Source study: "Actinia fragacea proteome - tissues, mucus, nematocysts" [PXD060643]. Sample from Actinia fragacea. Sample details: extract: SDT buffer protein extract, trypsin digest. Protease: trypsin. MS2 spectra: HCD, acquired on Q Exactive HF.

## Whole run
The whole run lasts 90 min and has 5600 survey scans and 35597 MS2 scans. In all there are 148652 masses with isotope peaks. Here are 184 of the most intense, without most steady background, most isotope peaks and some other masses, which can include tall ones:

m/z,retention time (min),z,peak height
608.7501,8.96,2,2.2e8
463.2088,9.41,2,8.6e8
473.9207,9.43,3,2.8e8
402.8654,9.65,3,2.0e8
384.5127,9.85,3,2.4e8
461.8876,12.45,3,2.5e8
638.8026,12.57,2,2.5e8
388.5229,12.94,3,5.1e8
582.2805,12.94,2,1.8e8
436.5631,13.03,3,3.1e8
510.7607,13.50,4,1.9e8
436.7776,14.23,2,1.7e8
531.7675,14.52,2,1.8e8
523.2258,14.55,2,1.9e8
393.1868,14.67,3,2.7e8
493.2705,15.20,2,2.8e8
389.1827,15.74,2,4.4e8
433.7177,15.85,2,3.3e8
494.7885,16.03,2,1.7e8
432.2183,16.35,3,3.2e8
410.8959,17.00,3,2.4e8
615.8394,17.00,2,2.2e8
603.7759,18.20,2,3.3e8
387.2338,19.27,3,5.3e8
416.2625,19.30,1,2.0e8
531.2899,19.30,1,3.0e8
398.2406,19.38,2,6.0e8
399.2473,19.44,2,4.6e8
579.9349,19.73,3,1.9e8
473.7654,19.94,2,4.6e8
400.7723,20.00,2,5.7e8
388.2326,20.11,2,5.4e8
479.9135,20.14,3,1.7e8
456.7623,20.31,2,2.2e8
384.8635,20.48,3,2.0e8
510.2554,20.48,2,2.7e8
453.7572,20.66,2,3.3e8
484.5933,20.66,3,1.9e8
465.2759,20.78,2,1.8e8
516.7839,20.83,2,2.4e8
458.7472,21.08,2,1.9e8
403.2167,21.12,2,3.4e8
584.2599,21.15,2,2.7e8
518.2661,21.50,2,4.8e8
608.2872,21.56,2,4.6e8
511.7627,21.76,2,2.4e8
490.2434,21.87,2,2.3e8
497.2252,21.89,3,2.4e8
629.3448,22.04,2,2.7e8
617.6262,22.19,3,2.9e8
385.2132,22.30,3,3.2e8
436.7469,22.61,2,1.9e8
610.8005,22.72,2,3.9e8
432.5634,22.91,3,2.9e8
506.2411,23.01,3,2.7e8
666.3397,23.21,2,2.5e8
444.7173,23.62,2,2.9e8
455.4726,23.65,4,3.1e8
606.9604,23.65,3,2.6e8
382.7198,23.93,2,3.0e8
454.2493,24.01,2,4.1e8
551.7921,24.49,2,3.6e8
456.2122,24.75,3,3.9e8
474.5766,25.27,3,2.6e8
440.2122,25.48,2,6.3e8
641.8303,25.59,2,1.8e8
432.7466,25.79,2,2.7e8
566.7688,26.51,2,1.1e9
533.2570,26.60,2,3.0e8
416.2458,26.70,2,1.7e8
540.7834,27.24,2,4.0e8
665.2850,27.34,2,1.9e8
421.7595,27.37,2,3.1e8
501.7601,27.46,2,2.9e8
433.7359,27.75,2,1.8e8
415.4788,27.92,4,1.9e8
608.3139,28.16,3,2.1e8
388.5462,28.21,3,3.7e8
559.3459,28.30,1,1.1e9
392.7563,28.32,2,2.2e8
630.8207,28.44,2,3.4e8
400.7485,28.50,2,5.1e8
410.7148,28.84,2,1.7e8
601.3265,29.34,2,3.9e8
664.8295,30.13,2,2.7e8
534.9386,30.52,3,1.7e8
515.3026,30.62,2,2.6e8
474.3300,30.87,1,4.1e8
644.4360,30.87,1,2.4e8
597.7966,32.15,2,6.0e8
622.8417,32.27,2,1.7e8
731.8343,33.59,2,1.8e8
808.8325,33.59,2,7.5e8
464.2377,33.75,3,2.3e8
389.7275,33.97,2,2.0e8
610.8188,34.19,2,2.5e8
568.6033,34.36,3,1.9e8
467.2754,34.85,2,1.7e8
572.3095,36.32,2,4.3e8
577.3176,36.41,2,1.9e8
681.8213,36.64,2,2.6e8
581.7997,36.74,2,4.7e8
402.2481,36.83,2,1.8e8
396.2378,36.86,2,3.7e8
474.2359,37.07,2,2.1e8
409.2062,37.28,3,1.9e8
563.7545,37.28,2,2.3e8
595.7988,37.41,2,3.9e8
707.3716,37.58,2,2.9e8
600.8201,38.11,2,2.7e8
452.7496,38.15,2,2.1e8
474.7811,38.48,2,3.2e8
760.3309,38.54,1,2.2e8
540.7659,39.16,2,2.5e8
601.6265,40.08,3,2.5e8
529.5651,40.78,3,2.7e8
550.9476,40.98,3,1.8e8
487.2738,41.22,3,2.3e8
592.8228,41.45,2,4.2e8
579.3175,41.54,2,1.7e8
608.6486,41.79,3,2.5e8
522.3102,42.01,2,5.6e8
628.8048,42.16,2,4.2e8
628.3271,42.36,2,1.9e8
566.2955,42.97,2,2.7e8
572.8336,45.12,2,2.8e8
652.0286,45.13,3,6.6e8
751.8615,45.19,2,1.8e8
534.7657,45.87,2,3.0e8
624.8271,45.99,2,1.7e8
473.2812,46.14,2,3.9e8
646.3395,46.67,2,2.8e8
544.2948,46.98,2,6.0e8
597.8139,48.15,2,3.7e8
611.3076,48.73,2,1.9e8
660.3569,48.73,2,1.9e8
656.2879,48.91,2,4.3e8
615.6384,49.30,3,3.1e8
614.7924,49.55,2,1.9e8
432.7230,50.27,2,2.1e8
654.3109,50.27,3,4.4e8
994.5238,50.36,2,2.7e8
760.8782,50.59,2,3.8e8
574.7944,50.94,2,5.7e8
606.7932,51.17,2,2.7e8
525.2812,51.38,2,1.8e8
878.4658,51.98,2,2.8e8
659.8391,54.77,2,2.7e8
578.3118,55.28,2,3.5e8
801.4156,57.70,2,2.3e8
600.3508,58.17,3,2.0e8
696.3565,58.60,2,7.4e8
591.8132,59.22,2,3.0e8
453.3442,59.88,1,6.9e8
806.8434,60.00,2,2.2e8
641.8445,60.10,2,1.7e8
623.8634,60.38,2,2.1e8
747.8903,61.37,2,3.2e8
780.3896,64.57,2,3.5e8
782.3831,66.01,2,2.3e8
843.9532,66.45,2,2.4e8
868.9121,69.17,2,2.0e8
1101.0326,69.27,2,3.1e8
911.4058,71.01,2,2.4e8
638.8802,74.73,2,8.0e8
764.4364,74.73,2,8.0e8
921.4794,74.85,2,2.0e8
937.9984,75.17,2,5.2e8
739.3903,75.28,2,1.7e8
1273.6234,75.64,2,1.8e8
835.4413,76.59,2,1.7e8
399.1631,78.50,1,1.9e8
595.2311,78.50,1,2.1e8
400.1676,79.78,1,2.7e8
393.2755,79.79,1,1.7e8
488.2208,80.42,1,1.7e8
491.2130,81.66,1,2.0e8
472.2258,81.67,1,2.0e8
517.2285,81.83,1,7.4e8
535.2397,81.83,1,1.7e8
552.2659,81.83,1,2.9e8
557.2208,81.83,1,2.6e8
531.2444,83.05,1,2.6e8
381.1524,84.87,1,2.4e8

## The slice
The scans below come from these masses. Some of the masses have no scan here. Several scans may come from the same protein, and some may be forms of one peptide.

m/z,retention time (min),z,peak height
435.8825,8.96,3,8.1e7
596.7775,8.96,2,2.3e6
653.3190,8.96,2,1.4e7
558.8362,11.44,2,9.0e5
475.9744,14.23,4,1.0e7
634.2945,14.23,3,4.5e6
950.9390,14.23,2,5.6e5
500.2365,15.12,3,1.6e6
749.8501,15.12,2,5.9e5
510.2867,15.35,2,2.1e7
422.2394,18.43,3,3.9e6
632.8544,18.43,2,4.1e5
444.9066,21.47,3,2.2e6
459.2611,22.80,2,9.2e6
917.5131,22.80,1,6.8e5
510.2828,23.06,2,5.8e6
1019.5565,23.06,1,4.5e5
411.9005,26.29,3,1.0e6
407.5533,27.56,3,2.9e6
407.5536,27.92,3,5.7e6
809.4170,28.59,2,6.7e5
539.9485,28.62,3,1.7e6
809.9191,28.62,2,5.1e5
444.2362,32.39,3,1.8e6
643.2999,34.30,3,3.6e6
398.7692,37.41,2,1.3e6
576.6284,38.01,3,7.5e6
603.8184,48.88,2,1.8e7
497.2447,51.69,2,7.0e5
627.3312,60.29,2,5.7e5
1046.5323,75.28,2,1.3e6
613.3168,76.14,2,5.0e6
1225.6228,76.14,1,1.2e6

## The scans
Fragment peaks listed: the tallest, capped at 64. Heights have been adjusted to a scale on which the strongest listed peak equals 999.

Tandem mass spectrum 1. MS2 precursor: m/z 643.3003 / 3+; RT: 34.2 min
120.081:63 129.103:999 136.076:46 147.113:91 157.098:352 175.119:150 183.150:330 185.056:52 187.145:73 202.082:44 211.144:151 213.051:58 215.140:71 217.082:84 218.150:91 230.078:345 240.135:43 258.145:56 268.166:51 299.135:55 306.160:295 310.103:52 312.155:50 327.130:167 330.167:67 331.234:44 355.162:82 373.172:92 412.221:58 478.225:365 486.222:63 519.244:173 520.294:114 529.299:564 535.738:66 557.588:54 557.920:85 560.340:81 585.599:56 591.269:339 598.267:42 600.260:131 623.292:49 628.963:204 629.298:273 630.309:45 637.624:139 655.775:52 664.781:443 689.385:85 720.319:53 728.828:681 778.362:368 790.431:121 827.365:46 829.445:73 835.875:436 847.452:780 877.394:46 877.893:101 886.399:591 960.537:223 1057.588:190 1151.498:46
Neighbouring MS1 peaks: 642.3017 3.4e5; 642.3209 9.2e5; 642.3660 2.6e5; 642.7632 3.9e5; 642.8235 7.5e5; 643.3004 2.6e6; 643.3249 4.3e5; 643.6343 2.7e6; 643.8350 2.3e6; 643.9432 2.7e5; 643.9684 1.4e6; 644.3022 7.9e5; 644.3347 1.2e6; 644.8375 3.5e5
Peak annotations: 175.12 = y1, 306.16 = y2, 598.27 = y4, 478.23 = y7²⁺, 535.74 = y8²⁺, 600.26 = y9²⁺, 664.78 = y10²⁺, 728.83 = y11²⁺, 778.36 = y12²⁺, 519.24 = y12³⁺, 835.88 = y13²⁺, 557.59 = y13³⁺, 886.40 = y14²⁺, 591.27 = y14³⁺, 157.10 = b1, 258.15 = b2, 373.17 = b3, 877.39 = b14²⁺, 655.78 = y10-H2O²⁺, 720.32 = y11-NH3²⁺, 827.37 = y13-NH3²⁺, 877.89 = y14-NH3²⁺, 240.14 = b2-H2O, 355.16 = b3-H2O, 129.10 = a1, 637.62 = prec-NH3³⁺, 202.08 = internal SN, 217.08 = internal TD, 136.08 = immonium Y, 557.92 = y13³⁺ 13C
First choice: [Carbamyl]-ITDVKEEDSNRYEMR - high
From: Uncharacterized protein LOC116286621 (LOC116286621, A0A6P8GZW3, Actinia tenebrosa)

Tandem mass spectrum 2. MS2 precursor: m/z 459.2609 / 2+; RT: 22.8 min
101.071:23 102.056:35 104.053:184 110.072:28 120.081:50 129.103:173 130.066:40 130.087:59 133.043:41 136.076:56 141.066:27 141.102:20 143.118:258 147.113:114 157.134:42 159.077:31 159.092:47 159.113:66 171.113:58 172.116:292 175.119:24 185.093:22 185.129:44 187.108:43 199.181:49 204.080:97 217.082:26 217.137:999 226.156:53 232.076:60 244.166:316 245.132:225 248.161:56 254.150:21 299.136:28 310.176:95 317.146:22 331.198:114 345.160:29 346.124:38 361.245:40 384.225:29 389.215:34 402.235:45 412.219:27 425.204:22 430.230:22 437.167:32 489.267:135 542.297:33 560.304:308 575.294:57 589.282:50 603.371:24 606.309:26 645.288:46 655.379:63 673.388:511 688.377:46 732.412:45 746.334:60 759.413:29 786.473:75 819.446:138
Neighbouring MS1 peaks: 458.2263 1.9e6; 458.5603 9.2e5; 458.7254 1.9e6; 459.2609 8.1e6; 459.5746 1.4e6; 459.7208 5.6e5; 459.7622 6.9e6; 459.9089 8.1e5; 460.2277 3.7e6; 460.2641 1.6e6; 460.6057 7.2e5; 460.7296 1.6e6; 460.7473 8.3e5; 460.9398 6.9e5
Peak annotations: 147.11 = y1, 244.17 = y2, 331.20 = y3, 402.24 = y4, 489.27 = y5, 560.30 = y6, 673.39 = y7, 786.47 = y8, 245.13 = b2, 129.10 = y1-H2O, 130.09 = y1-NH3, 226.16 = y2-H2O, 384.23 = y4-H2O, 542.30 = y6-H2O, 655.38 = y7-H2O, 217.14 = a2, 141.07 = internal AS-H2O, 157.13 = internal IA-CO, 159.08 = internal AS, 185.09 = internal SP, 185.13 = internal IA, 317.15 = internal ASAS, 104.05 = immonium M
First choice: MIIASASPK - very high
From: Angiotensin-converting enzyme (LOC116302489, A0A6P8IMP8, Actinia tenebrosa)
Likely co-fragmented peptide: C[Carbamidomethyl]ALWNQK, 2+, precursor 460.23. Ions: 232.08 = b2, 345.16 = b3, 389.22 = y3, 575.29 = y4, 688.38 = y5, 759.41 = y6

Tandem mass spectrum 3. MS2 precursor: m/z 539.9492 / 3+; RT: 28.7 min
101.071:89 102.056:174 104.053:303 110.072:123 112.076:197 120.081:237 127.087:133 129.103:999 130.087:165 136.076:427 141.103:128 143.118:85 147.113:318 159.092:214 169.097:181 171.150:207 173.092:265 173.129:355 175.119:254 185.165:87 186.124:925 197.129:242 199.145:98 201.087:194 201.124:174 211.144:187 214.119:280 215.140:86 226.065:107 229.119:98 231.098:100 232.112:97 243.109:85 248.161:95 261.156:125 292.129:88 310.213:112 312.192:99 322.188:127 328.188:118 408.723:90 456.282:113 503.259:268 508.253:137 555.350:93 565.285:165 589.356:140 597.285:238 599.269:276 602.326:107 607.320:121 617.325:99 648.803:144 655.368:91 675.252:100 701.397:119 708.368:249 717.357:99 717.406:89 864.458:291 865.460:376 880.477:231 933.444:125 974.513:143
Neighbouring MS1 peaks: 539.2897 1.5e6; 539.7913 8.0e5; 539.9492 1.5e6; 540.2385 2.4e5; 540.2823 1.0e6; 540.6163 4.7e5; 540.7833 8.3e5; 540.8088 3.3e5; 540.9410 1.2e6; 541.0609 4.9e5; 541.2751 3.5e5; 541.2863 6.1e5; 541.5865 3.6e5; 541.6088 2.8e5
Peak annotations: 147.11 = y1, 261.16 = y2, 503.26 = y4, 602.33 = y5, 717.36 = y6, 456.28 = b4, 555.35 = b5, 129.10 = y1-H2O, 130.09 = y1-NH3, 211.14 = b2-NH3, 101.07 = immonium Q, 104.05 = immonium M
First choice: VKLDVMTNDVNQNK - high
From: V-type proton ATPase subunit G (LOC116294531, A0A6P8HZH9, Actinia tenebrosa)

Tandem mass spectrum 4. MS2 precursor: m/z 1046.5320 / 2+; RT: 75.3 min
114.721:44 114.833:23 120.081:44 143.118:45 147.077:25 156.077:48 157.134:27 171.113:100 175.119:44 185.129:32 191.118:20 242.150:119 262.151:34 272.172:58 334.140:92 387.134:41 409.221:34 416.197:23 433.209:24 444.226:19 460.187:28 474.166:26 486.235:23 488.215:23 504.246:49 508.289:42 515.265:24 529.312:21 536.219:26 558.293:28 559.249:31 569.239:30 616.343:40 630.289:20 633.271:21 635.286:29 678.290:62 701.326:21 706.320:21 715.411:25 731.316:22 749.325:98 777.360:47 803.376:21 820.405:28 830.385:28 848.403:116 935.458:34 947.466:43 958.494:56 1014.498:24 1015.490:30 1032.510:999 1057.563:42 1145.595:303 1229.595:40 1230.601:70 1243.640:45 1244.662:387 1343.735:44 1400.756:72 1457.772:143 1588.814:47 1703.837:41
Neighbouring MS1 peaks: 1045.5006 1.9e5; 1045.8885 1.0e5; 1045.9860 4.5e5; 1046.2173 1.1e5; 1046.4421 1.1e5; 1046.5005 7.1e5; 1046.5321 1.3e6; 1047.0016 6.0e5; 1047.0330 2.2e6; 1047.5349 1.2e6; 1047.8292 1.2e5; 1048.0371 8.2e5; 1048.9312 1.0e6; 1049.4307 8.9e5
Peak annotations: none
First choice: none found

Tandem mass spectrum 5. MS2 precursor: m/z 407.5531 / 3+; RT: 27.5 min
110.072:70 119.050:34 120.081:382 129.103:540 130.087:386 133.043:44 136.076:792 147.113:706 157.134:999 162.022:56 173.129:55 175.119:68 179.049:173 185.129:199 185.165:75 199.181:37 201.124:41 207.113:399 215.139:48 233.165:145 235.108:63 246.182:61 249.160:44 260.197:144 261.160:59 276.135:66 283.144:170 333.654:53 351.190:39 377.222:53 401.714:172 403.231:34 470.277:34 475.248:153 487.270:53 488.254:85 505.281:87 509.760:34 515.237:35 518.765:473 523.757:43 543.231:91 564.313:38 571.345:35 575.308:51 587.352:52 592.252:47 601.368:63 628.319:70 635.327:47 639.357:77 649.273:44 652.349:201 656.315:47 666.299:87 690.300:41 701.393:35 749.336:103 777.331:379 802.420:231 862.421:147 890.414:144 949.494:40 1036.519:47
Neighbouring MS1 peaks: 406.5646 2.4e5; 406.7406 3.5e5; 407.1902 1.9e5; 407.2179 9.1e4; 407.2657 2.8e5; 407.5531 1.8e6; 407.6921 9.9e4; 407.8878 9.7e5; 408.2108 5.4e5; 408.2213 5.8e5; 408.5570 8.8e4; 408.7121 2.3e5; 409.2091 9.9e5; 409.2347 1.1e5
Peak annotations: 147.11 = y1, 260.20 = y2, 639.36 = y5, 802.42 = y6, 401.71 = y6²⁺, 949.49 = y7, 475.25 = y7²⁺, 1036.52 = y8, 518.77 = y8²⁺, 575.31 = y9²⁺, 185.13 = b2, 129.10 = y1-H2O, 130.09 = y1-NH3, 509.76 = y8-H2O²⁺, 157.13 = a2, 173.13 = internal LS-CO, 201.12 = internal LS, 207.11 = internal SF-CO, 235.11 = internal SF, 543.23 = internal YH[Carbamidomethyl]GQ, 592.25 = internal SFYH[Carbamidomethyl], 110.07 = immonium H, 120.08 = immonium F, 136.08 = immonium Y
First choice: ALSFYH[Carbamidomethyl]GQIK - moderate
From: Uncharacterized protein LOC116286621 (LOC116286621, A0A6P8GZW3, Actinia tenebrosa), if the peptide is right

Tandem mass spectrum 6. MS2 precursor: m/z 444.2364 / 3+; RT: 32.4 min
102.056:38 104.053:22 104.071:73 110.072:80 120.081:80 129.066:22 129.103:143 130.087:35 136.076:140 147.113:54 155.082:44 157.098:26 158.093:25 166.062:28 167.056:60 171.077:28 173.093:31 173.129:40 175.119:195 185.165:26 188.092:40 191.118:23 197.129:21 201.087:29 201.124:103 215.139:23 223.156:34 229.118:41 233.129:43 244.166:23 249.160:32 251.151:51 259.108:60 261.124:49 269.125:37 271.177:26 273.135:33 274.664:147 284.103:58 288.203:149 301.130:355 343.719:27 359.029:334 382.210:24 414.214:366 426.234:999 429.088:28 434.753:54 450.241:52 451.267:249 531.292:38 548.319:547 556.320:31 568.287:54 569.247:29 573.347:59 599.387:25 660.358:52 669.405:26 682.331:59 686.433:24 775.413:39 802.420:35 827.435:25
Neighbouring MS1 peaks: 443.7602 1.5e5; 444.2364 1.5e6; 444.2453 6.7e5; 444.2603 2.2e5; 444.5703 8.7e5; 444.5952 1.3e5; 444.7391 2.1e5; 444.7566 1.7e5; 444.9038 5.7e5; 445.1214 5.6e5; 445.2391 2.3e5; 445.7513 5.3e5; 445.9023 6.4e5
Peak annotations: 175.12 = y1, 288.20 = y2, 451.27 = y3, 548.32 = y4, 274.66 = y4²⁺, 382.21 = y6²⁺, 301.13 = b2, 414.21 = b3, 568.29 = b5, 682.33 = b6, 158.09 = y1-NH3, 271.18 = y2-NH3, 531.29 = y4-NH3, 802.42 = y7-H2O, 450.24 = y8-H2O²⁺, 273.14 = a2, 155.08 = internal PG, 223.16 = internal HI-CO, 233.13 = internal PY-CO, 251.15 = internal HI, 261.12 = internal PY, 269.13 = internal PGN, 110.07 = immonium H, 136.08 = immonium Y
First choice: YHIPGNTPYIR - very high
From: Angiotensin-converting enzyme (LOC116302489, A0A6P8IMP8, Actinia tenebrosa)

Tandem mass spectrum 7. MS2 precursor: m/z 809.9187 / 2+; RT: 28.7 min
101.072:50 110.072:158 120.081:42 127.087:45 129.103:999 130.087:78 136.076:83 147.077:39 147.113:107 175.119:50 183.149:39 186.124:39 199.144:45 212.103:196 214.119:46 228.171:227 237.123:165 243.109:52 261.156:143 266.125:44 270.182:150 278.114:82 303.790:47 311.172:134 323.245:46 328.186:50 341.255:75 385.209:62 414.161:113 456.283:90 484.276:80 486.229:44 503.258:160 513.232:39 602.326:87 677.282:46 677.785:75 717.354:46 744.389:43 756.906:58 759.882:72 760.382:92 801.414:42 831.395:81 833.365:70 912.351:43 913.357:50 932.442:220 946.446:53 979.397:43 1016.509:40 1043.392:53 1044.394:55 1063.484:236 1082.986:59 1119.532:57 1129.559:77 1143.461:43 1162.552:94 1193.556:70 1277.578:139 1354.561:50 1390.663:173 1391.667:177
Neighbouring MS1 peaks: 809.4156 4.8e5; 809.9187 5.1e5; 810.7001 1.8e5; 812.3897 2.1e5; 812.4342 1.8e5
Peak annotations: 147.11 = y1, 261.16 = y2, 503.26 = y4, 602.33 = y5, 717.35 = y6, 831.40 = y7, 932.44 = y8, 1063.48 = y9, 1162.55 = y10, 1277.58 = y11, 1390.66 = y12, 759.88 = y13²⁺, 228.17 = b2, 341.26 = b3, 456.28 = b4, 1016.51 = b9, 129.10 = y1-H2O, 130.09 = y1-NH3, 486.23 = y4-NH3, 323.25 = b3-H2O, 328.19 = internal LDV, 101.07 = immonium Q, 760.38 = y13²⁺ 13C, 1391.67 = y12 13C
First choice: VKLDVMTNDVNQNK isolated at M+1 - very high
From: V-type proton ATPase subunit G (LOC116294531, A0A6P8HZH9, Actinia tenebrosa)

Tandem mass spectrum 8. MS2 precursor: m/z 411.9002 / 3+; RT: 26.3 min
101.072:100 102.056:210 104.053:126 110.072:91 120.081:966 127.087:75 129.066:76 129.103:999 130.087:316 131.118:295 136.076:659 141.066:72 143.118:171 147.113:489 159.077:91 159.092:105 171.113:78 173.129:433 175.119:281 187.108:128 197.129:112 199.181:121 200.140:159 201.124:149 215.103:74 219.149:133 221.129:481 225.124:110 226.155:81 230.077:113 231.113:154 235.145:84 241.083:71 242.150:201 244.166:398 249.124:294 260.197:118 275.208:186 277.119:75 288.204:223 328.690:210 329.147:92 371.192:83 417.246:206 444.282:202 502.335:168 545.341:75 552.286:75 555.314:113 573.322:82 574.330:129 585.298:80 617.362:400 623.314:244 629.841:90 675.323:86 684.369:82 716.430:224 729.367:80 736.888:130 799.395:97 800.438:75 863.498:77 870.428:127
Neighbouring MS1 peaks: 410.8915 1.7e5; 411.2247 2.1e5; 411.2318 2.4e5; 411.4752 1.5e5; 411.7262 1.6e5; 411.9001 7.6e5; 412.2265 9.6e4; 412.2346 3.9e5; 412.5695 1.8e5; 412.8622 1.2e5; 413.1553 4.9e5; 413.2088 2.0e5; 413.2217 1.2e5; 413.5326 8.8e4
Peak annotations: 147.11 = y1, 275.21 = y2, 502.34 = y4, 617.36 = y5, 716.43 = y6, 863.50 = y7, 242.15 = b2, 371.19 = b3, 129.10 = y1-H2O, 130.09 = y1-NH3, 552.29 = y9-NH3²⁺, 225.12 = b2-NH3, 329.15 = internal VDN, 101.07 = immonium Q, 102.06 = immonium E, 120.08 = immonium F
First choice: LQEFVDNIKK - very high
From: RWD domain-containing protein 1-like (LOC116295817, A0A6P8HW81, Actinia tenebrosa)

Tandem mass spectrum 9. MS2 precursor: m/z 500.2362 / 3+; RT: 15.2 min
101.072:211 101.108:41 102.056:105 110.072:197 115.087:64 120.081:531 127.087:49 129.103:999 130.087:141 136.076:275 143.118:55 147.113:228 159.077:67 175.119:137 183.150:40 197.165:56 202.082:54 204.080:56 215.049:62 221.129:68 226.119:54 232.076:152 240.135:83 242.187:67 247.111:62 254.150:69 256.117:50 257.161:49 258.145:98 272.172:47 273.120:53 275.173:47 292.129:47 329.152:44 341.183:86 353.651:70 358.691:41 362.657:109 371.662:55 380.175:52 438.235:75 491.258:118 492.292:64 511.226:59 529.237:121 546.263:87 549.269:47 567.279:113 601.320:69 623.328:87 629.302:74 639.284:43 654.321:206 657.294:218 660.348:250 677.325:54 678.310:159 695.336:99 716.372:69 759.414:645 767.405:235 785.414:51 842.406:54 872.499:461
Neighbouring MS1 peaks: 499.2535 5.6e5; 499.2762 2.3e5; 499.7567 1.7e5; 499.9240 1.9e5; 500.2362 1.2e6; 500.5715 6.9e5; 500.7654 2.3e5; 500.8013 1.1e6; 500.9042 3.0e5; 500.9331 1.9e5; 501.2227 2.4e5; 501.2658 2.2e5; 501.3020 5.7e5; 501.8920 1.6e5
Peak annotations: 147.11 = y1, 275.17 = y2, 438.24 = y3, 567.28 = y4, 695.34 = y5, 842.41 = y6, 529.24 = b4, 657.29 = b5, 329.15 = b5²⁺, 129.10 = y1-H2O, 130.09 = y1-NH3, 257.16 = y2-H2O, 258.15 = y2-NH3, 549.27 = y4-H2O, 677.33 = y5-H2O, 678.31 = y5-NH3, 511.23 = b4-H2O, 256.12 = b4-H2O²⁺, 639.28 = b5-H2O, 102.06 = a1, 629.30 = a5, 101.07 = immonium Q, 101.11 = immonium K, 120.08 = immonium F, 136.08 = immonium Y
First choice: ERENQFQEYQK - very high
From: V-type proton ATPase subunit G (LOC116294531, A0A6P8HZH9, Actinia tenebrosa)

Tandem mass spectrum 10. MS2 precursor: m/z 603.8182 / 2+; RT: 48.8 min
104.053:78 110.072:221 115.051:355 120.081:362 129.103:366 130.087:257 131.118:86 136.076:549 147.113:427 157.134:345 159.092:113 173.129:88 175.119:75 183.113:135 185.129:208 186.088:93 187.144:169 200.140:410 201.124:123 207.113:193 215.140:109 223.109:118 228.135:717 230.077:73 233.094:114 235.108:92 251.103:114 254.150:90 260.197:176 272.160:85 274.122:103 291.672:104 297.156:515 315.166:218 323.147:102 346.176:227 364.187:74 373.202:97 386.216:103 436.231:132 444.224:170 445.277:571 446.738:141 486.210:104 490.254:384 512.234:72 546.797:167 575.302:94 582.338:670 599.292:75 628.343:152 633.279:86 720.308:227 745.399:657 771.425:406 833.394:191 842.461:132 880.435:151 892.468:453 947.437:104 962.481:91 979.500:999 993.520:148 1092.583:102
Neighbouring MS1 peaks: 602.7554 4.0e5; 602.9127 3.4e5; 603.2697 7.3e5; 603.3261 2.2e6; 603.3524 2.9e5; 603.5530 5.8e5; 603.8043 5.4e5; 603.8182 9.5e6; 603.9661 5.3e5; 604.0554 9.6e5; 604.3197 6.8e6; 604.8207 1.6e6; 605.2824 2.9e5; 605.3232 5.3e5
Peak annotations: 147.11 = y1, 260.20 = y2, 445.28 = y4, 582.34 = y5, 291.67 = y5²⁺, 745.40 = y6, 373.20 = y6²⁺, 892.47 = y7, 446.74 = y7²⁺, 979.50 = y8, 490.25 = y8²⁺, 1092.58 = y9, 546.80 = y9²⁺, 115.05 = b1, 228.14 = b2, 315.17 = b3, 947.44 = b8, 129.10 = y1-H2O, 130.09 = y1-NH3, 962.48 = y8-NH3, 297.16 = b3-H2O, 444.22 = b4-H2O, 200.14 = a2, 173.13 = internal LS-CO, 183.11 = internal LS-H2O, 186.09 = internal GQ, 201.12 = internal LS, 207.11 = internal SF-CO, 235.11 = internal SF, 323.15 = internal HGQ, 436.23 = internal HGQI, 486.21 = internal YHGQ, 110.07 = immonium H, 120.08 = immonium F, 136.08 = immonium Y
First choice: [Carbamyl]-ALSFYHGQIK - high
From: Uncharacterized protein LOC116286621 (LOC116286621, A0A6P8GZW3, Actinia tenebrosa)

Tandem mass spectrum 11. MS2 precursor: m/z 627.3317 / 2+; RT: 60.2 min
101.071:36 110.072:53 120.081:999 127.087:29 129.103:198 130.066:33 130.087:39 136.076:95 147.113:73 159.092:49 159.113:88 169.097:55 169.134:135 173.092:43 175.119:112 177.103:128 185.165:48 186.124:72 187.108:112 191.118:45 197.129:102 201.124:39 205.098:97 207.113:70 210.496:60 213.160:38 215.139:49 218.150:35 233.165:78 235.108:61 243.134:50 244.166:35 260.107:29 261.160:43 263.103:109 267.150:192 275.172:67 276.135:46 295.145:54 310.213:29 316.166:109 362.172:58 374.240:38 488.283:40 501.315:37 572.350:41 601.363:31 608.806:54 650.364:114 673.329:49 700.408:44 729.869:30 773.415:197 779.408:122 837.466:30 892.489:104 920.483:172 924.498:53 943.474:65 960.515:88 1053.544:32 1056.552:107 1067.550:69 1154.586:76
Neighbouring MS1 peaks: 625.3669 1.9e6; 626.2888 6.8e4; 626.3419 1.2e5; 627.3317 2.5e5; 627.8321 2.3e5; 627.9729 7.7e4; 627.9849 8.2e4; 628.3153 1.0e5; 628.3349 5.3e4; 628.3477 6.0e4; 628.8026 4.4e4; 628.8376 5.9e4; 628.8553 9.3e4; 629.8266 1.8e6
Peak annotations: 218.15 = y2, 275.17 = y3, 374.24 = y4, 488.28 = y5, 601.36 = y6, 773.42 = y8, 920.48 = y9, 1067.55 = y10, 1154.59 = y11, 187.11 = b2, 201.12 = y2-NH3, 169.10 = b2-H2O, 316.17 = b3-H2O, 159.11 = a2, 120.08 = immonium F
First choice: VSFFGDLNVGKA - very high
From: Uncharacterized protein LOC116286621 (LOC116286621, A0A6P8GZW3, Actinia tenebrosa)

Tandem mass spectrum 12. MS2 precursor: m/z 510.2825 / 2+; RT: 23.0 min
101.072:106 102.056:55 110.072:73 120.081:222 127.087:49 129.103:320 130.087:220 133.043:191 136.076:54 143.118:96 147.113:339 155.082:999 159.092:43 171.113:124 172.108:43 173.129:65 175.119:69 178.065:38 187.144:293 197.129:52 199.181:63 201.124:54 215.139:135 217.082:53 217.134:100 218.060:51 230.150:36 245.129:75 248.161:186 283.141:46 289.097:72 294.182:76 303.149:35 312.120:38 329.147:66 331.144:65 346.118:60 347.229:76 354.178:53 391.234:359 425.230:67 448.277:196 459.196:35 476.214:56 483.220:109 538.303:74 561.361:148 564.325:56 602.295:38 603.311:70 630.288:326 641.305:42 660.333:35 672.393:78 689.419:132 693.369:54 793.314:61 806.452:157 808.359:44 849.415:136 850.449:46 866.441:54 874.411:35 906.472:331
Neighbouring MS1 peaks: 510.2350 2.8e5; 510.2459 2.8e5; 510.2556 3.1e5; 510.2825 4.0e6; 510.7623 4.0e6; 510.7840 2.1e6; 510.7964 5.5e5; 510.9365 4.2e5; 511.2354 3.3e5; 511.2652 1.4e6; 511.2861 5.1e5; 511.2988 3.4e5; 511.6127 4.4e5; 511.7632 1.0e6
Peak annotations: 147.11 = y1, 248.16 = y2, 347.23 = y3, 448.28 = y4, 561.36 = y5, 689.42 = y6, 425.23 = y7²⁺, 906.47 = y8, 171.11 = b2, 331.14 = b3, 129.10 = y1-H2O, 130.09 = y1-NH3, 230.15 = y2-H2O, 672.39 = y6-NH3, 143.12 = a2, 303.15 = a3, 346.12 = internal GC[Carbamidomethyl]Q, 101.07 = immonium Q, 133.04 = immonium C(cam)
First choice: LGC[Carbamidomethyl]QITVTK - very high
From: Adrenodoxin-like (LOC116304537, A0A6P8IVI2, Actinia tenebrosa)

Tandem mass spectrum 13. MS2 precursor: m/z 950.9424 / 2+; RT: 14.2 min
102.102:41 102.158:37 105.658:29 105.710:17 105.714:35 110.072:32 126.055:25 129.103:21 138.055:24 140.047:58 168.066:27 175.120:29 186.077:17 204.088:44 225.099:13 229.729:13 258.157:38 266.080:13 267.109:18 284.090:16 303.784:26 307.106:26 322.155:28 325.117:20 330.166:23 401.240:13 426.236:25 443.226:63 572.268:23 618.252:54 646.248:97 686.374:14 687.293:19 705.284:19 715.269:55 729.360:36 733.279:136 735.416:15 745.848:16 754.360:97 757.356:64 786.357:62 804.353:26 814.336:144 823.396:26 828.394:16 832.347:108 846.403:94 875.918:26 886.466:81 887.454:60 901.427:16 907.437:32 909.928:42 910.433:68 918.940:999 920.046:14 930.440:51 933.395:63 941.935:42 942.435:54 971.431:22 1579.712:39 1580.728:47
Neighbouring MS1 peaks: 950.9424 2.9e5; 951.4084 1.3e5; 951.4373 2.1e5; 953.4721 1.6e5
Peak annotations: 175.12 = y1, 322.16 = y2, 971.43 = y7, 786.36 = y12²⁺, 330.17 = b3, 686.37 = b6, 930.44 = b8, 1579.71 = b13, 258.16 = y2-CH4SO, 907.44 = y7-CH4SO, 754.36 = y12-CH4SO²⁺, 918.94 = prec-CH4SO²⁺, 941.94 = prec-H2O²⁺, 942.44 = prec-NH3²⁺, 1580.73 = b13 13C
First choice: ITDVKEEDSNRYEM[Oxidation]R - high
From: Uncharacterized protein LOC116286621 (LOC116286621, A0A6P8GZW3, Actinia tenebrosa)

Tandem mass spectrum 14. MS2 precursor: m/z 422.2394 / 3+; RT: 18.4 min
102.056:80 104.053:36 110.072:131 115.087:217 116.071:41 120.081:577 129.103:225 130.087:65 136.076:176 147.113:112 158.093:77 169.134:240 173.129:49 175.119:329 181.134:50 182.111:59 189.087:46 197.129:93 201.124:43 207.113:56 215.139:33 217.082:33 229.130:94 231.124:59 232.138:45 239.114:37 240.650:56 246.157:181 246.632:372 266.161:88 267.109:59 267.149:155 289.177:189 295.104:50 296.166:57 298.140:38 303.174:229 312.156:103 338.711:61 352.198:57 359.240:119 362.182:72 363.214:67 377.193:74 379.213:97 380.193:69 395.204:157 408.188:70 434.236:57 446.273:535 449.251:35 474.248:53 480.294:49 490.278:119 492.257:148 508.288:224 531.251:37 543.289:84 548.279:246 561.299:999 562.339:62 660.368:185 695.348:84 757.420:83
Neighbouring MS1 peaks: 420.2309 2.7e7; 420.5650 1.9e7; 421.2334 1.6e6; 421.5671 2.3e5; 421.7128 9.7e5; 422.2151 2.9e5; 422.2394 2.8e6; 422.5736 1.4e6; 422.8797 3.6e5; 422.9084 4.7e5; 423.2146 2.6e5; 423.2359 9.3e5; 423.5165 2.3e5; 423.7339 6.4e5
Peak annotations: 175.12 = y1, 246.16 = y2, 359.24 = y3, 446.27 = y4, 561.30 = y5, 660.37 = y6, 757.42 = y7, 379.21 = y7²⁺, 266.16 = b2, 395.20 = b3, 508.29 = b4, 303.17 = b5²⁺, 158.09 = y1-NH3, 229.13 = y2-NH3, 543.29 = y5-H2O, 377.19 = b3-H2O, 490.28 = b4-H2O, 480.29 = a4, 169.13 = internal PV-CO, 173.13 = internal SL-CO, 197.13 = internal PV, 201.12 = internal SL, 239.11 = internal HE-CO, 267.11 = internal HE, 312.16 = internal PVD, 362.18 = internal HEI-H2O, 380.19 = internal HEI, 102.06 = immonium E, 110.07 = immonium H
First choice: KHEIPVDSLAR - very high
From: Acyl-CoA dehydrogenase family member 10-like (LOC116292790, A0A6P8HTJ2, Actinia tenebrosa)

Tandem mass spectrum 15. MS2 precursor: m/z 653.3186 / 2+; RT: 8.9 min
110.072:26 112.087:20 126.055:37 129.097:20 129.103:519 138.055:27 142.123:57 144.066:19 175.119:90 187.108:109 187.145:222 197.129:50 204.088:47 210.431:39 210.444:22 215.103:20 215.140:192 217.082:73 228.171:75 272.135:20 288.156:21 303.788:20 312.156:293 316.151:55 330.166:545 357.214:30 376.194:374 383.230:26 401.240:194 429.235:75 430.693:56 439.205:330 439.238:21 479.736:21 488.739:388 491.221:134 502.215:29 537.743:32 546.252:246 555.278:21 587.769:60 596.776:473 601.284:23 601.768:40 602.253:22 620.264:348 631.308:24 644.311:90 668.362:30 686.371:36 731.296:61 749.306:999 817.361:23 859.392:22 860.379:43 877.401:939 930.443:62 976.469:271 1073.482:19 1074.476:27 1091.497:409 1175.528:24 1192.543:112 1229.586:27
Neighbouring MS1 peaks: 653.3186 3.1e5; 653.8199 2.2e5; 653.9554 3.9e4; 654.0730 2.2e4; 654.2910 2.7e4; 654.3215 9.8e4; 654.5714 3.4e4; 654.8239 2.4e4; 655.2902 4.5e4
Compared with scan 13, this peptide measures about 595.25 Da lighter. Shared peaks include that scan's b3, b6, b8 and y1. Moved by the same mass, divided by the ion's charge: that scan's y7 to 376.19 (y3 here), y12²⁺ to 488.74 (y8²⁺ here).
Peak annotations: 175.12 = y1, 376.19 = y3, 491.22 = y4, 620.26 = y5, 749.31 = y6, 877.40 = y7, 439.21 = y7²⁺, 976.47 = y8, 488.74 = y8²⁺, 1091.50 = y9, 546.25 = y9²⁺, 1192.54 = y10, 596.78 = y10²⁺, 215.14 = b2, 330.17 = b3, 429.24 = b4, 686.37 = b6, 930.44 = b8, 272.14 = y2-NH3, 602.25 = y5-H2O, 731.30 = y6-H2O, 859.39 = y7-H2O, 860.38 = y7-NH3, 430.69 = y7-NH3²⁺, 479.74 = y8-H2O²⁺, 1073.48 = y9-H2O, 1074.48 = y9-NH3, 537.74 = y9-NH3²⁺, 1175.53 = y10-NH3, 587.77 = y10-H2O²⁺, 197.13 = b2-H2O, 312.16 = b3-H2O, 668.36 = b6-H2O, 187.15 = a2, 401.24 = a4, 644.31 = prec-H2O²⁺, 187.11 = internal DV-CO, 215.10 = internal DV, 217.08 = internal TD, 228.17 = internal VK, 316.15 = internal TDV, 357.21 = internal VKE, 502.22 = internal KEED, 112.09 = immonium R-NH3
First choice: ITDVKEEDSNR - very high
From: Uncharacterized protein LOC116286621 (LOC116286621, A0A6P8GZW3, Actinia tenebrosa)

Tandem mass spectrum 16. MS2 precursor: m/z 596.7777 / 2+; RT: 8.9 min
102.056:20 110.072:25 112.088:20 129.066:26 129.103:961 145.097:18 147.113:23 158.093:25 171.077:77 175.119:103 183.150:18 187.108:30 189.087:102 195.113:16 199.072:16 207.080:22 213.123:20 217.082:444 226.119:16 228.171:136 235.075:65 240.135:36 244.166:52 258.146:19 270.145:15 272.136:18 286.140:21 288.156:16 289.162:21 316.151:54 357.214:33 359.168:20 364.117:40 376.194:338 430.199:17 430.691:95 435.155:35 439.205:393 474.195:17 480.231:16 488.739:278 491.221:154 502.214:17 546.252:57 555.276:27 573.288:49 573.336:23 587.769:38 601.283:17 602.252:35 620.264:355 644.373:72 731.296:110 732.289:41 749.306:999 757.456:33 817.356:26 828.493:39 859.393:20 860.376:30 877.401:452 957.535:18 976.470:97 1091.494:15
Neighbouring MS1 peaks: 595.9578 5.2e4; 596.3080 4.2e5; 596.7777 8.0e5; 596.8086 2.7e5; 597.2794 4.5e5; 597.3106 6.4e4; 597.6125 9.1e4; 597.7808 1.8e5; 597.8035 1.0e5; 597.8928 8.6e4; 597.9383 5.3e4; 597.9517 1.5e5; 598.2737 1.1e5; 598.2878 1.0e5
Compared with scan 15, this peptide measures about 113.08 Da lighter. The two peak together, so the shorter may have broken off the longer in the ion source. Shared peaks include scan 15's y5, y6, y7, y7²⁺, y8, y8²⁺, y9 and y9²⁺. Shifted by that mass: scan 15's b3 to 217.08 (b2 here), b4 to 316.15 (b3 here), b6 to 573.29 (b5 here), b8 to 817.36 (b7 here).
Peak annotations: 175.12 = y1, 289.16 = y2, 376.19 = y3, 491.22 = y4, 620.26 = y5, 749.31 = y6, 877.40 = y7, 439.21 = y7²⁺, 976.47 = y8, 488.74 = y8²⁺, 1091.49 = y9, 546.25 = y9²⁺, 217.08 = b2, 316.15 = b3, 573.29 = b5, 817.36 = b7, 158.09 = y1-NH3, 272.14 = y2-NH3, 359.17 = y3-NH3, 474.20 = y4-NH3, 602.25 = y5-H2O, 731.30 = y6-H2O, 859.39 = y7-H2O, 860.38 = y7-NH3, 430.20 = y7-H2O²⁺, 430.69 = y7-NH3²⁺, 480.23 = y8-NH3²⁺, 199.07 = b2-H2O, 555.28 = b5-H2O, 189.09 = a2, 288.16 = a3, 587.77 = prec-H2O²⁺, 228.17 = internal VK, 240.14 = internal KE-H2O, 258.15 = internal KE, 357.21 = internal VKE, 502.21 = internal KEED, 102.06 = immonium E, 112.09 = immonium R-NH3
First choice: TDVKEEDSNR - very high
From: Uncharacterized protein LOC116286621 (LOC116286621, A0A6P8GZW3, Actinia tenebrosa)

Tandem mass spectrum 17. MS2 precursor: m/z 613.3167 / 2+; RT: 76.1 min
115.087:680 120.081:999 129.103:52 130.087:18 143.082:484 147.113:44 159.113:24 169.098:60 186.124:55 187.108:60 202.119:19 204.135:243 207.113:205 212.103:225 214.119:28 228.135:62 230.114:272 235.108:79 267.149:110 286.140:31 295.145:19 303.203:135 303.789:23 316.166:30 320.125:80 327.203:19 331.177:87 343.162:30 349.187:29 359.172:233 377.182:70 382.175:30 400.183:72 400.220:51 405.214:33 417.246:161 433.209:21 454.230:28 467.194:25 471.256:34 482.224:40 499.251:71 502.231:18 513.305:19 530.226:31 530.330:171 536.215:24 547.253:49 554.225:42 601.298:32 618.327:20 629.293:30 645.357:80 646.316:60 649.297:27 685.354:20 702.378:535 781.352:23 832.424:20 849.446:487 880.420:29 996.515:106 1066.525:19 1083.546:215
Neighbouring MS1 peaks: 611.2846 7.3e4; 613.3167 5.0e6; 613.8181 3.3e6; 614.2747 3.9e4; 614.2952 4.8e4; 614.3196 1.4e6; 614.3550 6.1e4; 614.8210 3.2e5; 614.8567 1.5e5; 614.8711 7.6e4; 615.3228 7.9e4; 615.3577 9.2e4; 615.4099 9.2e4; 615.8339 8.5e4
Peak annotations: 147.11 = y1, 204.14 = y2, 303.20 = y3, 417.25 = y4, 530.33 = y5, 645.36 = y6, 702.38 = y7, 849.45 = y8, 996.52 = y9, 1083.55 = y10, 143.08 = b1, 230.11 = b2, 377.18 = b3, 129.10 = y1-H2O, 130.09 = y1-NH3, 186.12 = y2-H2O, 187.11 = y2-NH3, 400.22 = y4-NH3, 513.31 = y5-NH3, 685.35 = y7-NH3, 832.42 = y8-NH3, 1066.53 = y10-NH3, 212.10 = b2-H2O, 359.17 = b3-H2O, 115.09 = a1, 202.12 = a2, 349.19 = a3, 207.11 = internal SF-CO, 214.12 = internal NV, 228.14 = internal LN, 235.11 = internal SF, 267.15 = internal FF-CO, 286.14 = internal GDL, 295.15 = internal FF, 320.13 = internal FGD, 327.20 = internal LNV, 343.16 = internal DLN, 382.18 = internal SFF, 400.18 = internal GDLN, 433.21 = internal FGDL, 467.19 = internal FFGD, 120.08 = immonium F
First choice: [Carbamyl]-VSFFGDLNVGK - high
From: Uncharacterized protein LOC116286621 (LOC116286621, A0A6P8GZW3, Actinia tenebrosa)

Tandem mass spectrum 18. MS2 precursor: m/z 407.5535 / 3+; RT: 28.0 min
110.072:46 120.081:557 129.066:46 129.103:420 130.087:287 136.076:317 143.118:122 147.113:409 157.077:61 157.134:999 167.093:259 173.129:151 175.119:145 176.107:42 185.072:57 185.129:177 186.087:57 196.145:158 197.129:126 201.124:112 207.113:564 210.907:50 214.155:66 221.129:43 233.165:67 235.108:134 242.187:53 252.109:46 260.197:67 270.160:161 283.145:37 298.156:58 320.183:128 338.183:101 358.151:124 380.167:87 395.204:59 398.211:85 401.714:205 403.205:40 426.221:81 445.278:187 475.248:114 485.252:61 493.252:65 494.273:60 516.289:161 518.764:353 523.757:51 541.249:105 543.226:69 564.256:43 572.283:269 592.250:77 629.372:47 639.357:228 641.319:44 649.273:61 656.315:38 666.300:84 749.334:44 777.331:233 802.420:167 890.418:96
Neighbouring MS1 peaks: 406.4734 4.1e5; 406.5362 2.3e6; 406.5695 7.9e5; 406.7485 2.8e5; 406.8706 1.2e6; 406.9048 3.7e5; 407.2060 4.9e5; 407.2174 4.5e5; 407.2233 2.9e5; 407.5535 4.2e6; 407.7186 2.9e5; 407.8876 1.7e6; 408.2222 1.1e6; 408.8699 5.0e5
Relative to scan 10, this peptide measures about 14.02 Da heavier. Shared peaks include scan 10's y1, y2 and y4.
Peak annotations: 147.11 = y1, 260.20 = y2, 445.28 = y4, 639.36 = y5, 320.18 = y5²⁺, 802.42 = y6, 401.71 = y6²⁺, 475.25 = y7²⁺, 518.76 = y8²⁺, 185.13 = b2, 129.10 = y1-H2O, 130.09 = y1-NH3, 242.19 = y2-H2O, 157.13 = a2, 173.13 = internal LS-CO, 186.09 = internal GQ, 201.12 = internal LS, 207.11 = internal SF-CO, 235.11 = internal SF, 252.11 = internal H[Carbamidomethyl]G, 358.15 = internal YH[Carbamidomethyl], 380.17 = internal H[Carbamidomethyl]GQ, 493.25 = internal H[Carbamidomethyl]GQI, 592.25 = internal SFYH[Carbamidomethyl], 110.07 = immonium H, 120.08 = immonium F, 136.08 = immonium Y
First choice: ALSFYH[Carbamidomethyl]GQIK - moderate
From: Uncharacterized protein LOC116286621 (LOC116286621, A0A6P8GZW3, Actinia tenebrosa), if the peptide is right

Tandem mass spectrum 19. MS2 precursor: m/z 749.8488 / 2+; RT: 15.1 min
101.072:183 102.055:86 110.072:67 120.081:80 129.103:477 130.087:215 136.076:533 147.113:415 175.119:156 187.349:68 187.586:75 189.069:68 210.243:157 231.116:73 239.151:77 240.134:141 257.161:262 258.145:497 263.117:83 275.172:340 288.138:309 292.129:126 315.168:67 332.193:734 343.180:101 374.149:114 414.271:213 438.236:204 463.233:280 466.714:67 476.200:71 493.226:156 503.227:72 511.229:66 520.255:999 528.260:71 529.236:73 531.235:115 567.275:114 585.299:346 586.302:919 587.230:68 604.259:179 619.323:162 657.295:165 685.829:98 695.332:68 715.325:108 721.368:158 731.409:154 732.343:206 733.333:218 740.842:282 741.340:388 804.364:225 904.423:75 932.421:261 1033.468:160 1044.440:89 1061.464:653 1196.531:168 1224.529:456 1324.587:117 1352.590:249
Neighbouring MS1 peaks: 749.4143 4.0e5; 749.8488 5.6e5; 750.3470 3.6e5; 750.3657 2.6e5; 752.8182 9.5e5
The same neutral mass as scan 9, in a different charge state and at about the same time. Recurring here: scan 9's b4, b5, y1, y2, y3, y4 and y5.
Peak annotations: 147.11 = y1, 275.17 = y2, 438.24 = y3, 567.28 = y4, 695.33 = y5, 529.24 = b4, 657.30 = b5, 804.36 = b6, 932.42 = b7, 466.71 = b7²⁺, 1061.46 = b8, 531.24 = b8²⁺, 1224.53 = b9, 1352.59 = b10, 129.10 = y1-H2O, 130.09 = y1-NH3, 257.16 = y2-H2O, 258.15 = y2-NH3, 1196.53 = y9-NH3, 511.23 = b4-H2O, 1044.44 = b8-NH3, 604.26 = b9-NH3²⁺, 102.06 = a1, 904.42 = a7, 1033.47 = a8, 1324.59 = a10, 740.84 = prec-H2O²⁺, 741.34 = prec-NH3²⁺, 292.13 = internal YQ, 101.07 = immonium Q, 120.08 = immonium F, 136.08 = immonium Y
First choice: ERENQFQEYQK - very high
From: V-type proton ATPase subunit G (LOC116294531, A0A6P8HZH9, Actinia tenebrosa)

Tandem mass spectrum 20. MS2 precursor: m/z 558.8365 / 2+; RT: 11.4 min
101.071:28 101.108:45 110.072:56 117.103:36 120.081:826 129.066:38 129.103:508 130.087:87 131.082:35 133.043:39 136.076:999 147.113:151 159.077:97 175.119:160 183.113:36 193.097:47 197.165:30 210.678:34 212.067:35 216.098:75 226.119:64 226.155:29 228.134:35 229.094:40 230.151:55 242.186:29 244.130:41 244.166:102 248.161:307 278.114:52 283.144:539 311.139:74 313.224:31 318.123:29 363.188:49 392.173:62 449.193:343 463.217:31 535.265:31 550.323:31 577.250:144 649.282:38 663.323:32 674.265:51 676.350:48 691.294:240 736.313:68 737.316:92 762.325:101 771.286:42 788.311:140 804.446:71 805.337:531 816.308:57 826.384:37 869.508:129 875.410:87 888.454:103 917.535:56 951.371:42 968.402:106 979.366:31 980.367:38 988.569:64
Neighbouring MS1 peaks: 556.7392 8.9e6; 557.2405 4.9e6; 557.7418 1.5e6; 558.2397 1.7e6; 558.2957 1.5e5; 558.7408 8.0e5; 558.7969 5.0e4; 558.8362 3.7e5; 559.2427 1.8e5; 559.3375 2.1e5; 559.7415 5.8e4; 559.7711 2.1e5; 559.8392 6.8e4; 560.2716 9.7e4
Peak annotations: 147.11 = y1, 248.16 = y2, 988.57 = y9, 242.19 = b2, 869.51 = b8, 129.10 = y1-H2O, 130.09 = y1-NH3, 230.15 = y2-H2O, 101.11 = a1, 550.32 = prec-NH3²⁺
First choice: KLDAEIAKTK - moderate; alternatively KLADEIAKTK - very low
From: Centrosomal protein of 290 kDa-like (LOC116288227, A0A6P8H3B6, Actinia tenebrosa), if the peptide is right

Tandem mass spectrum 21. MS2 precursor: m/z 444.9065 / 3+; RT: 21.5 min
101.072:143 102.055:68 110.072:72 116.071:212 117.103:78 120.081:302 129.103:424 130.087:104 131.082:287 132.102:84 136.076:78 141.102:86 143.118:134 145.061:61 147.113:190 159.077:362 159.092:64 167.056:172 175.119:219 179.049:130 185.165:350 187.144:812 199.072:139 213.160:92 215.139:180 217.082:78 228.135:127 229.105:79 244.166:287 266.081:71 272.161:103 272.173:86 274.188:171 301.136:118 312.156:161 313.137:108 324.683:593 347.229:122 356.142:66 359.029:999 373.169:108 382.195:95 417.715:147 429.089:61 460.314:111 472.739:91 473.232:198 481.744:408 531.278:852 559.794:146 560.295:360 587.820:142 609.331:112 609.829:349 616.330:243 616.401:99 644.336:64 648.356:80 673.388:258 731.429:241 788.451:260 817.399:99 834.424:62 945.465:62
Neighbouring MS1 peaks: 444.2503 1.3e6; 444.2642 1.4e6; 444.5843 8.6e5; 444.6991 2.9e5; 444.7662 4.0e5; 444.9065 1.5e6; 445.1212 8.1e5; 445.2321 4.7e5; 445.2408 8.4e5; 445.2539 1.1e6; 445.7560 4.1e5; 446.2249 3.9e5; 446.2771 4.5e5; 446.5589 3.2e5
Peak annotations: 175.12 = y1, 272.17 = y2, 481.74 = y7²⁺, 559.79 = y8²⁺, 616.33 = y9²⁺, 215.14 = b2, 531.28 = b4, 472.74 = y7-H2O²⁺, 473.23 = y7-NH3²⁺, 187.14 = a2
First choice: TIRC[Carbamidomethyl]IRTC[Carbamidomethyl]PR - moderate
From: Proprotein convertase subtilisin/kexin type 5-like (LOC116298703, A0A6P8I706, Actinia tenebrosa), if the peptide is right

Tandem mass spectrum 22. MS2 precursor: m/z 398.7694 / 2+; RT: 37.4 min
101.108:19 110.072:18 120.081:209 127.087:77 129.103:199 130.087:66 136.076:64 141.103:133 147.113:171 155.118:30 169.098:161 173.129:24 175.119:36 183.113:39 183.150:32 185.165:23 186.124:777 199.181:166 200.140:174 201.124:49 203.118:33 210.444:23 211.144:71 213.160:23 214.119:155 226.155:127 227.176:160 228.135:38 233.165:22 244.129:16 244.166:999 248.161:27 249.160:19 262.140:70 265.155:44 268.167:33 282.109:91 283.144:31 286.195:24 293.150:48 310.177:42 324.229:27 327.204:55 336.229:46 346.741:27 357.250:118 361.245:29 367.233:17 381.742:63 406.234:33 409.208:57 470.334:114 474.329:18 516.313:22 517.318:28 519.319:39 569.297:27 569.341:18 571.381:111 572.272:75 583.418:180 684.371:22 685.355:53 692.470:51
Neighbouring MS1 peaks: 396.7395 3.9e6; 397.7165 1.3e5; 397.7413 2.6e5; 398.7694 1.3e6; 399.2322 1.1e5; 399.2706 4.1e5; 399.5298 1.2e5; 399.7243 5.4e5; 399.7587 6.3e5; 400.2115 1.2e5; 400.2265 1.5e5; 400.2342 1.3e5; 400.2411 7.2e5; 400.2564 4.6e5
Peak annotations: 147.11 = y1, 244.17 = y2, 357.25 = y3, 470.33 = y4, 583.42 = y5, 214.12 = b2, 327.20 = b3, 129.10 = y1-H2O, 130.09 = y1-NH3, 226.16 = y2-H2O, 310.18 = b3-NH3, 186.12 = a2, 183.15 = internal IP-CO, 185.17 = internal VL-CO, 199.18 = internal LL-CO, 211.14 = internal IP, 213.16 = internal VL, 227.18 = internal LL, 324.23 = internal LIP, 101.11 = immonium K
First choice: NVLLIPK - very high
From: RWD domain-containing protein 1-like (LOC116295817, A0A6P8HW81, Actinia tenebrosa)

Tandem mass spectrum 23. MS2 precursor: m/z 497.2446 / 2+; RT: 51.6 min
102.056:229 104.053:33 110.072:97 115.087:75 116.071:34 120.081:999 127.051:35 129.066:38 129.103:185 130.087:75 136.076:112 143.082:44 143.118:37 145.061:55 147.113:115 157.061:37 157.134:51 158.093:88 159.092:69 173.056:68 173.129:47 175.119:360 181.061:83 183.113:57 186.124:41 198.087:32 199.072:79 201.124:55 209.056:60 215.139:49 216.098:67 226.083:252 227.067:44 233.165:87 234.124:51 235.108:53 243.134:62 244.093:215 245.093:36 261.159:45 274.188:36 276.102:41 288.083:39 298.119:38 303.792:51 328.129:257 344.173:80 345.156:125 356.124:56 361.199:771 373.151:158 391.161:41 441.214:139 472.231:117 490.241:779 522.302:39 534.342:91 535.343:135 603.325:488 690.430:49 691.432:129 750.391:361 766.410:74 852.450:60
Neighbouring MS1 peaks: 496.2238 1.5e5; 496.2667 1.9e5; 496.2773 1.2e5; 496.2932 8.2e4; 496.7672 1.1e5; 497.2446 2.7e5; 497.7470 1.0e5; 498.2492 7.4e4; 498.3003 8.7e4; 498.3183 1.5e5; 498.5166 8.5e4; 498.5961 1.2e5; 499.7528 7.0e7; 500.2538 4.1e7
Peak annotations: 175.12 = y1, 361.20 = y2, 490.24 = y3, 603.33 = y4, 750.39 = y5, 244.09 = b2, 391.16 = b3, 158.09 = y1-NH3, 344.17 = y2-NH3, 472.23 = y3-H2O, 226.08 = b2-H2O, 227.07 = b2-NH3, 373.15 = b3-H2O, 102.06 = a1, 216.10 = a2, 215.14 = internal LE-CO, 233.17 = internal FL-CO, 243.13 = internal LE, 261.16 = internal FL, 120.08 = immonium F, 159.09 = immonium W
First choice: ENFLEWR - very high
From: RWD domain-containing protein 1-like (LOC116295817, A0A6P8HW81, Actinia tenebrosa)

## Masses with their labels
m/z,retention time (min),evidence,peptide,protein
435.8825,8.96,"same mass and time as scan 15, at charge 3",ITDVKEEDSNR,Uncharacterized protein LOC116286621 (A0A6P8GZW3)
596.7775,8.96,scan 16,TDVKEEDSNR,Uncharacterized protein LOC116286621 (A0A6P8GZW3)
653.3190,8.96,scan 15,ITDVKEEDSNR,Uncharacterized protein LOC116286621 (A0A6P8GZW3)
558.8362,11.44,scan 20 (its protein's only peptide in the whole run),KLDAEIAKTK (uncertain),"Centrosomal protein of 290 kDa-like (A0A6P8H3B6), if the peptide is right (rests on one peptide)"
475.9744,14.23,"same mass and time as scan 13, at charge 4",ITDVKEEDSNRYEM[Oxidation]R,Uncharacterized protein LOC116286621 (A0A6P8GZW3)
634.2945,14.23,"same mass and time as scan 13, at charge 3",ITDVKEEDSNRYEM[Oxidation]R,Uncharacterized protein LOC116286621 (A0A6P8GZW3)
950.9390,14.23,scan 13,ITDVKEEDSNRYEM[Oxidation]R,Uncharacterized protein LOC116286621 (A0A6P8GZW3)
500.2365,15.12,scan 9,ERENQFQEYQK,V-type proton ATPase subunit G (A0A6P8HZH9)
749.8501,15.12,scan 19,ERENQFQEYQK,V-type proton ATPase subunit G (A0A6P8HZH9)
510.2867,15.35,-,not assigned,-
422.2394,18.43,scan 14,KHEIPVDSLAR,Acyl-CoA dehydrogenase family member 10-like (A0A6P8HTJ2)
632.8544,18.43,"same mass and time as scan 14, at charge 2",KHEIPVDSLAR,Acyl-CoA dehydrogenase family member 10-like (A0A6P8HTJ2)
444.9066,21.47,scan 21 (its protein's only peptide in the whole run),TIRC[Carbamidomethyl]IRTC[Carbamidomethyl]PR (uncertain),"Proprotein convertase subtilisin/kexin type 5-like (A0A6P8I706), if the peptide is right (rests on one peptide)"
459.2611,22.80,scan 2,MIIASASPK,Angiotensin-converting enzyme (A0A6P8IMP8)
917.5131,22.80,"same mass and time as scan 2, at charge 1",MIIASASPK,Angiotensin-converting enzyme (A0A6P8IMP8)
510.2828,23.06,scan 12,LGC[Carbamidomethyl]QITVTK,Adrenodoxin-like (A0A6P8IVI2)
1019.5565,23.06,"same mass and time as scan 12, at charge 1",LGC[Carbamidomethyl]QITVTK,Adrenodoxin-like (A0A6P8IVI2)
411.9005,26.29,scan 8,LQEFVDNIKK,RWD domain-containing protein 1-like (A0A6P8HW81)
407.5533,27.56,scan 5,ALSFYH[Carbamidomethyl]GQIK (uncertain),"Uncharacterized protein LOC116286621 (A0A6P8GZW3), if the peptide is right"
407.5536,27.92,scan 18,ALSFYH[Carbamidomethyl]GQIK (uncertain),"Uncharacterized protein LOC116286621 (A0A6P8GZW3), if the peptide is right"
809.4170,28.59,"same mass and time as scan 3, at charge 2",VKLDVMTNDVNQNK,V-type proton ATPase subunit G (A0A6P8HZH9)
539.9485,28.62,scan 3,VKLDVMTNDVNQNK,V-type proton ATPase subunit G (A0A6P8HZH9)
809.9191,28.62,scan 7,VKLDVMTNDVNQNK isolated at M+1,V-type proton ATPase subunit G (A0A6P8HZH9)
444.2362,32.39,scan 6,YHIPGNTPYIR,Angiotensin-converting enzyme (A0A6P8IMP8)
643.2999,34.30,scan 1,[Carbamyl]-ITDVKEEDSNRYEMR,Uncharacterized protein LOC116286621 (A0A6P8GZW3)
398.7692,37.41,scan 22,NVLLIPK,RWD domain-containing protein 1-like (A0A6P8HW81)
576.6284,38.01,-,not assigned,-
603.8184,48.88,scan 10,[Carbamyl]-ALSFYHGQIK,Uncharacterized protein LOC116286621 (A0A6P8GZW3)
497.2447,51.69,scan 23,ENFLEWR,RWD domain-containing protein 1-like (A0A6P8HW81)
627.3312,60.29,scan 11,VSFFGDLNVGKA,Uncharacterized protein LOC116286621 (A0A6P8GZW3)
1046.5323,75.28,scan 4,not assigned,-
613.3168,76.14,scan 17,[Carbamyl]-VSFFGDLNVGK,Uncharacterized protein LOC116286621 (A0A6P8GZW3)
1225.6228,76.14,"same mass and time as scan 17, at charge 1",[Carbamyl]-VSFFGDLNVGK,Uncharacterized protein LOC116286621 (A0A6P8GZW3)

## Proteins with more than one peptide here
- Scans 1, 10, 11, 13, 15, 16 and 17: 6 peptides of Uncharacterized protein LOC116286621 (LOC116286621, A0A6P8GZW3, Actinia tenebrosa). These scans cover residues 95-106, 110-124 and 160-169 of its 279 residues. Scans 5 and 18 may belong here too.
- Scans 2 and 6: 2 peptides of Angiotensin-converting enzyme (LOC116302489, A0A6P8IMP8, Actinia tenebrosa). These scans cover residues 130-138 and 520-530 of its 660 residues.
- Scans 3, 7, 9 and 19: 2 peptides of V-type proton ATPase subunit G (LOC116294531, A0A6P8HZH9, Actinia tenebrosa). These scans cover residues 50-60 and 79-92 of its 116 residues.
- Scans 8, 22 and 23: 3 peptides of RWD domain-containing protein 1-like (LOC116295817, A0A6P8HW81, Actinia tenebrosa). These scans cover residues 116-125, 154-160 and 176-182 of its 234 residues.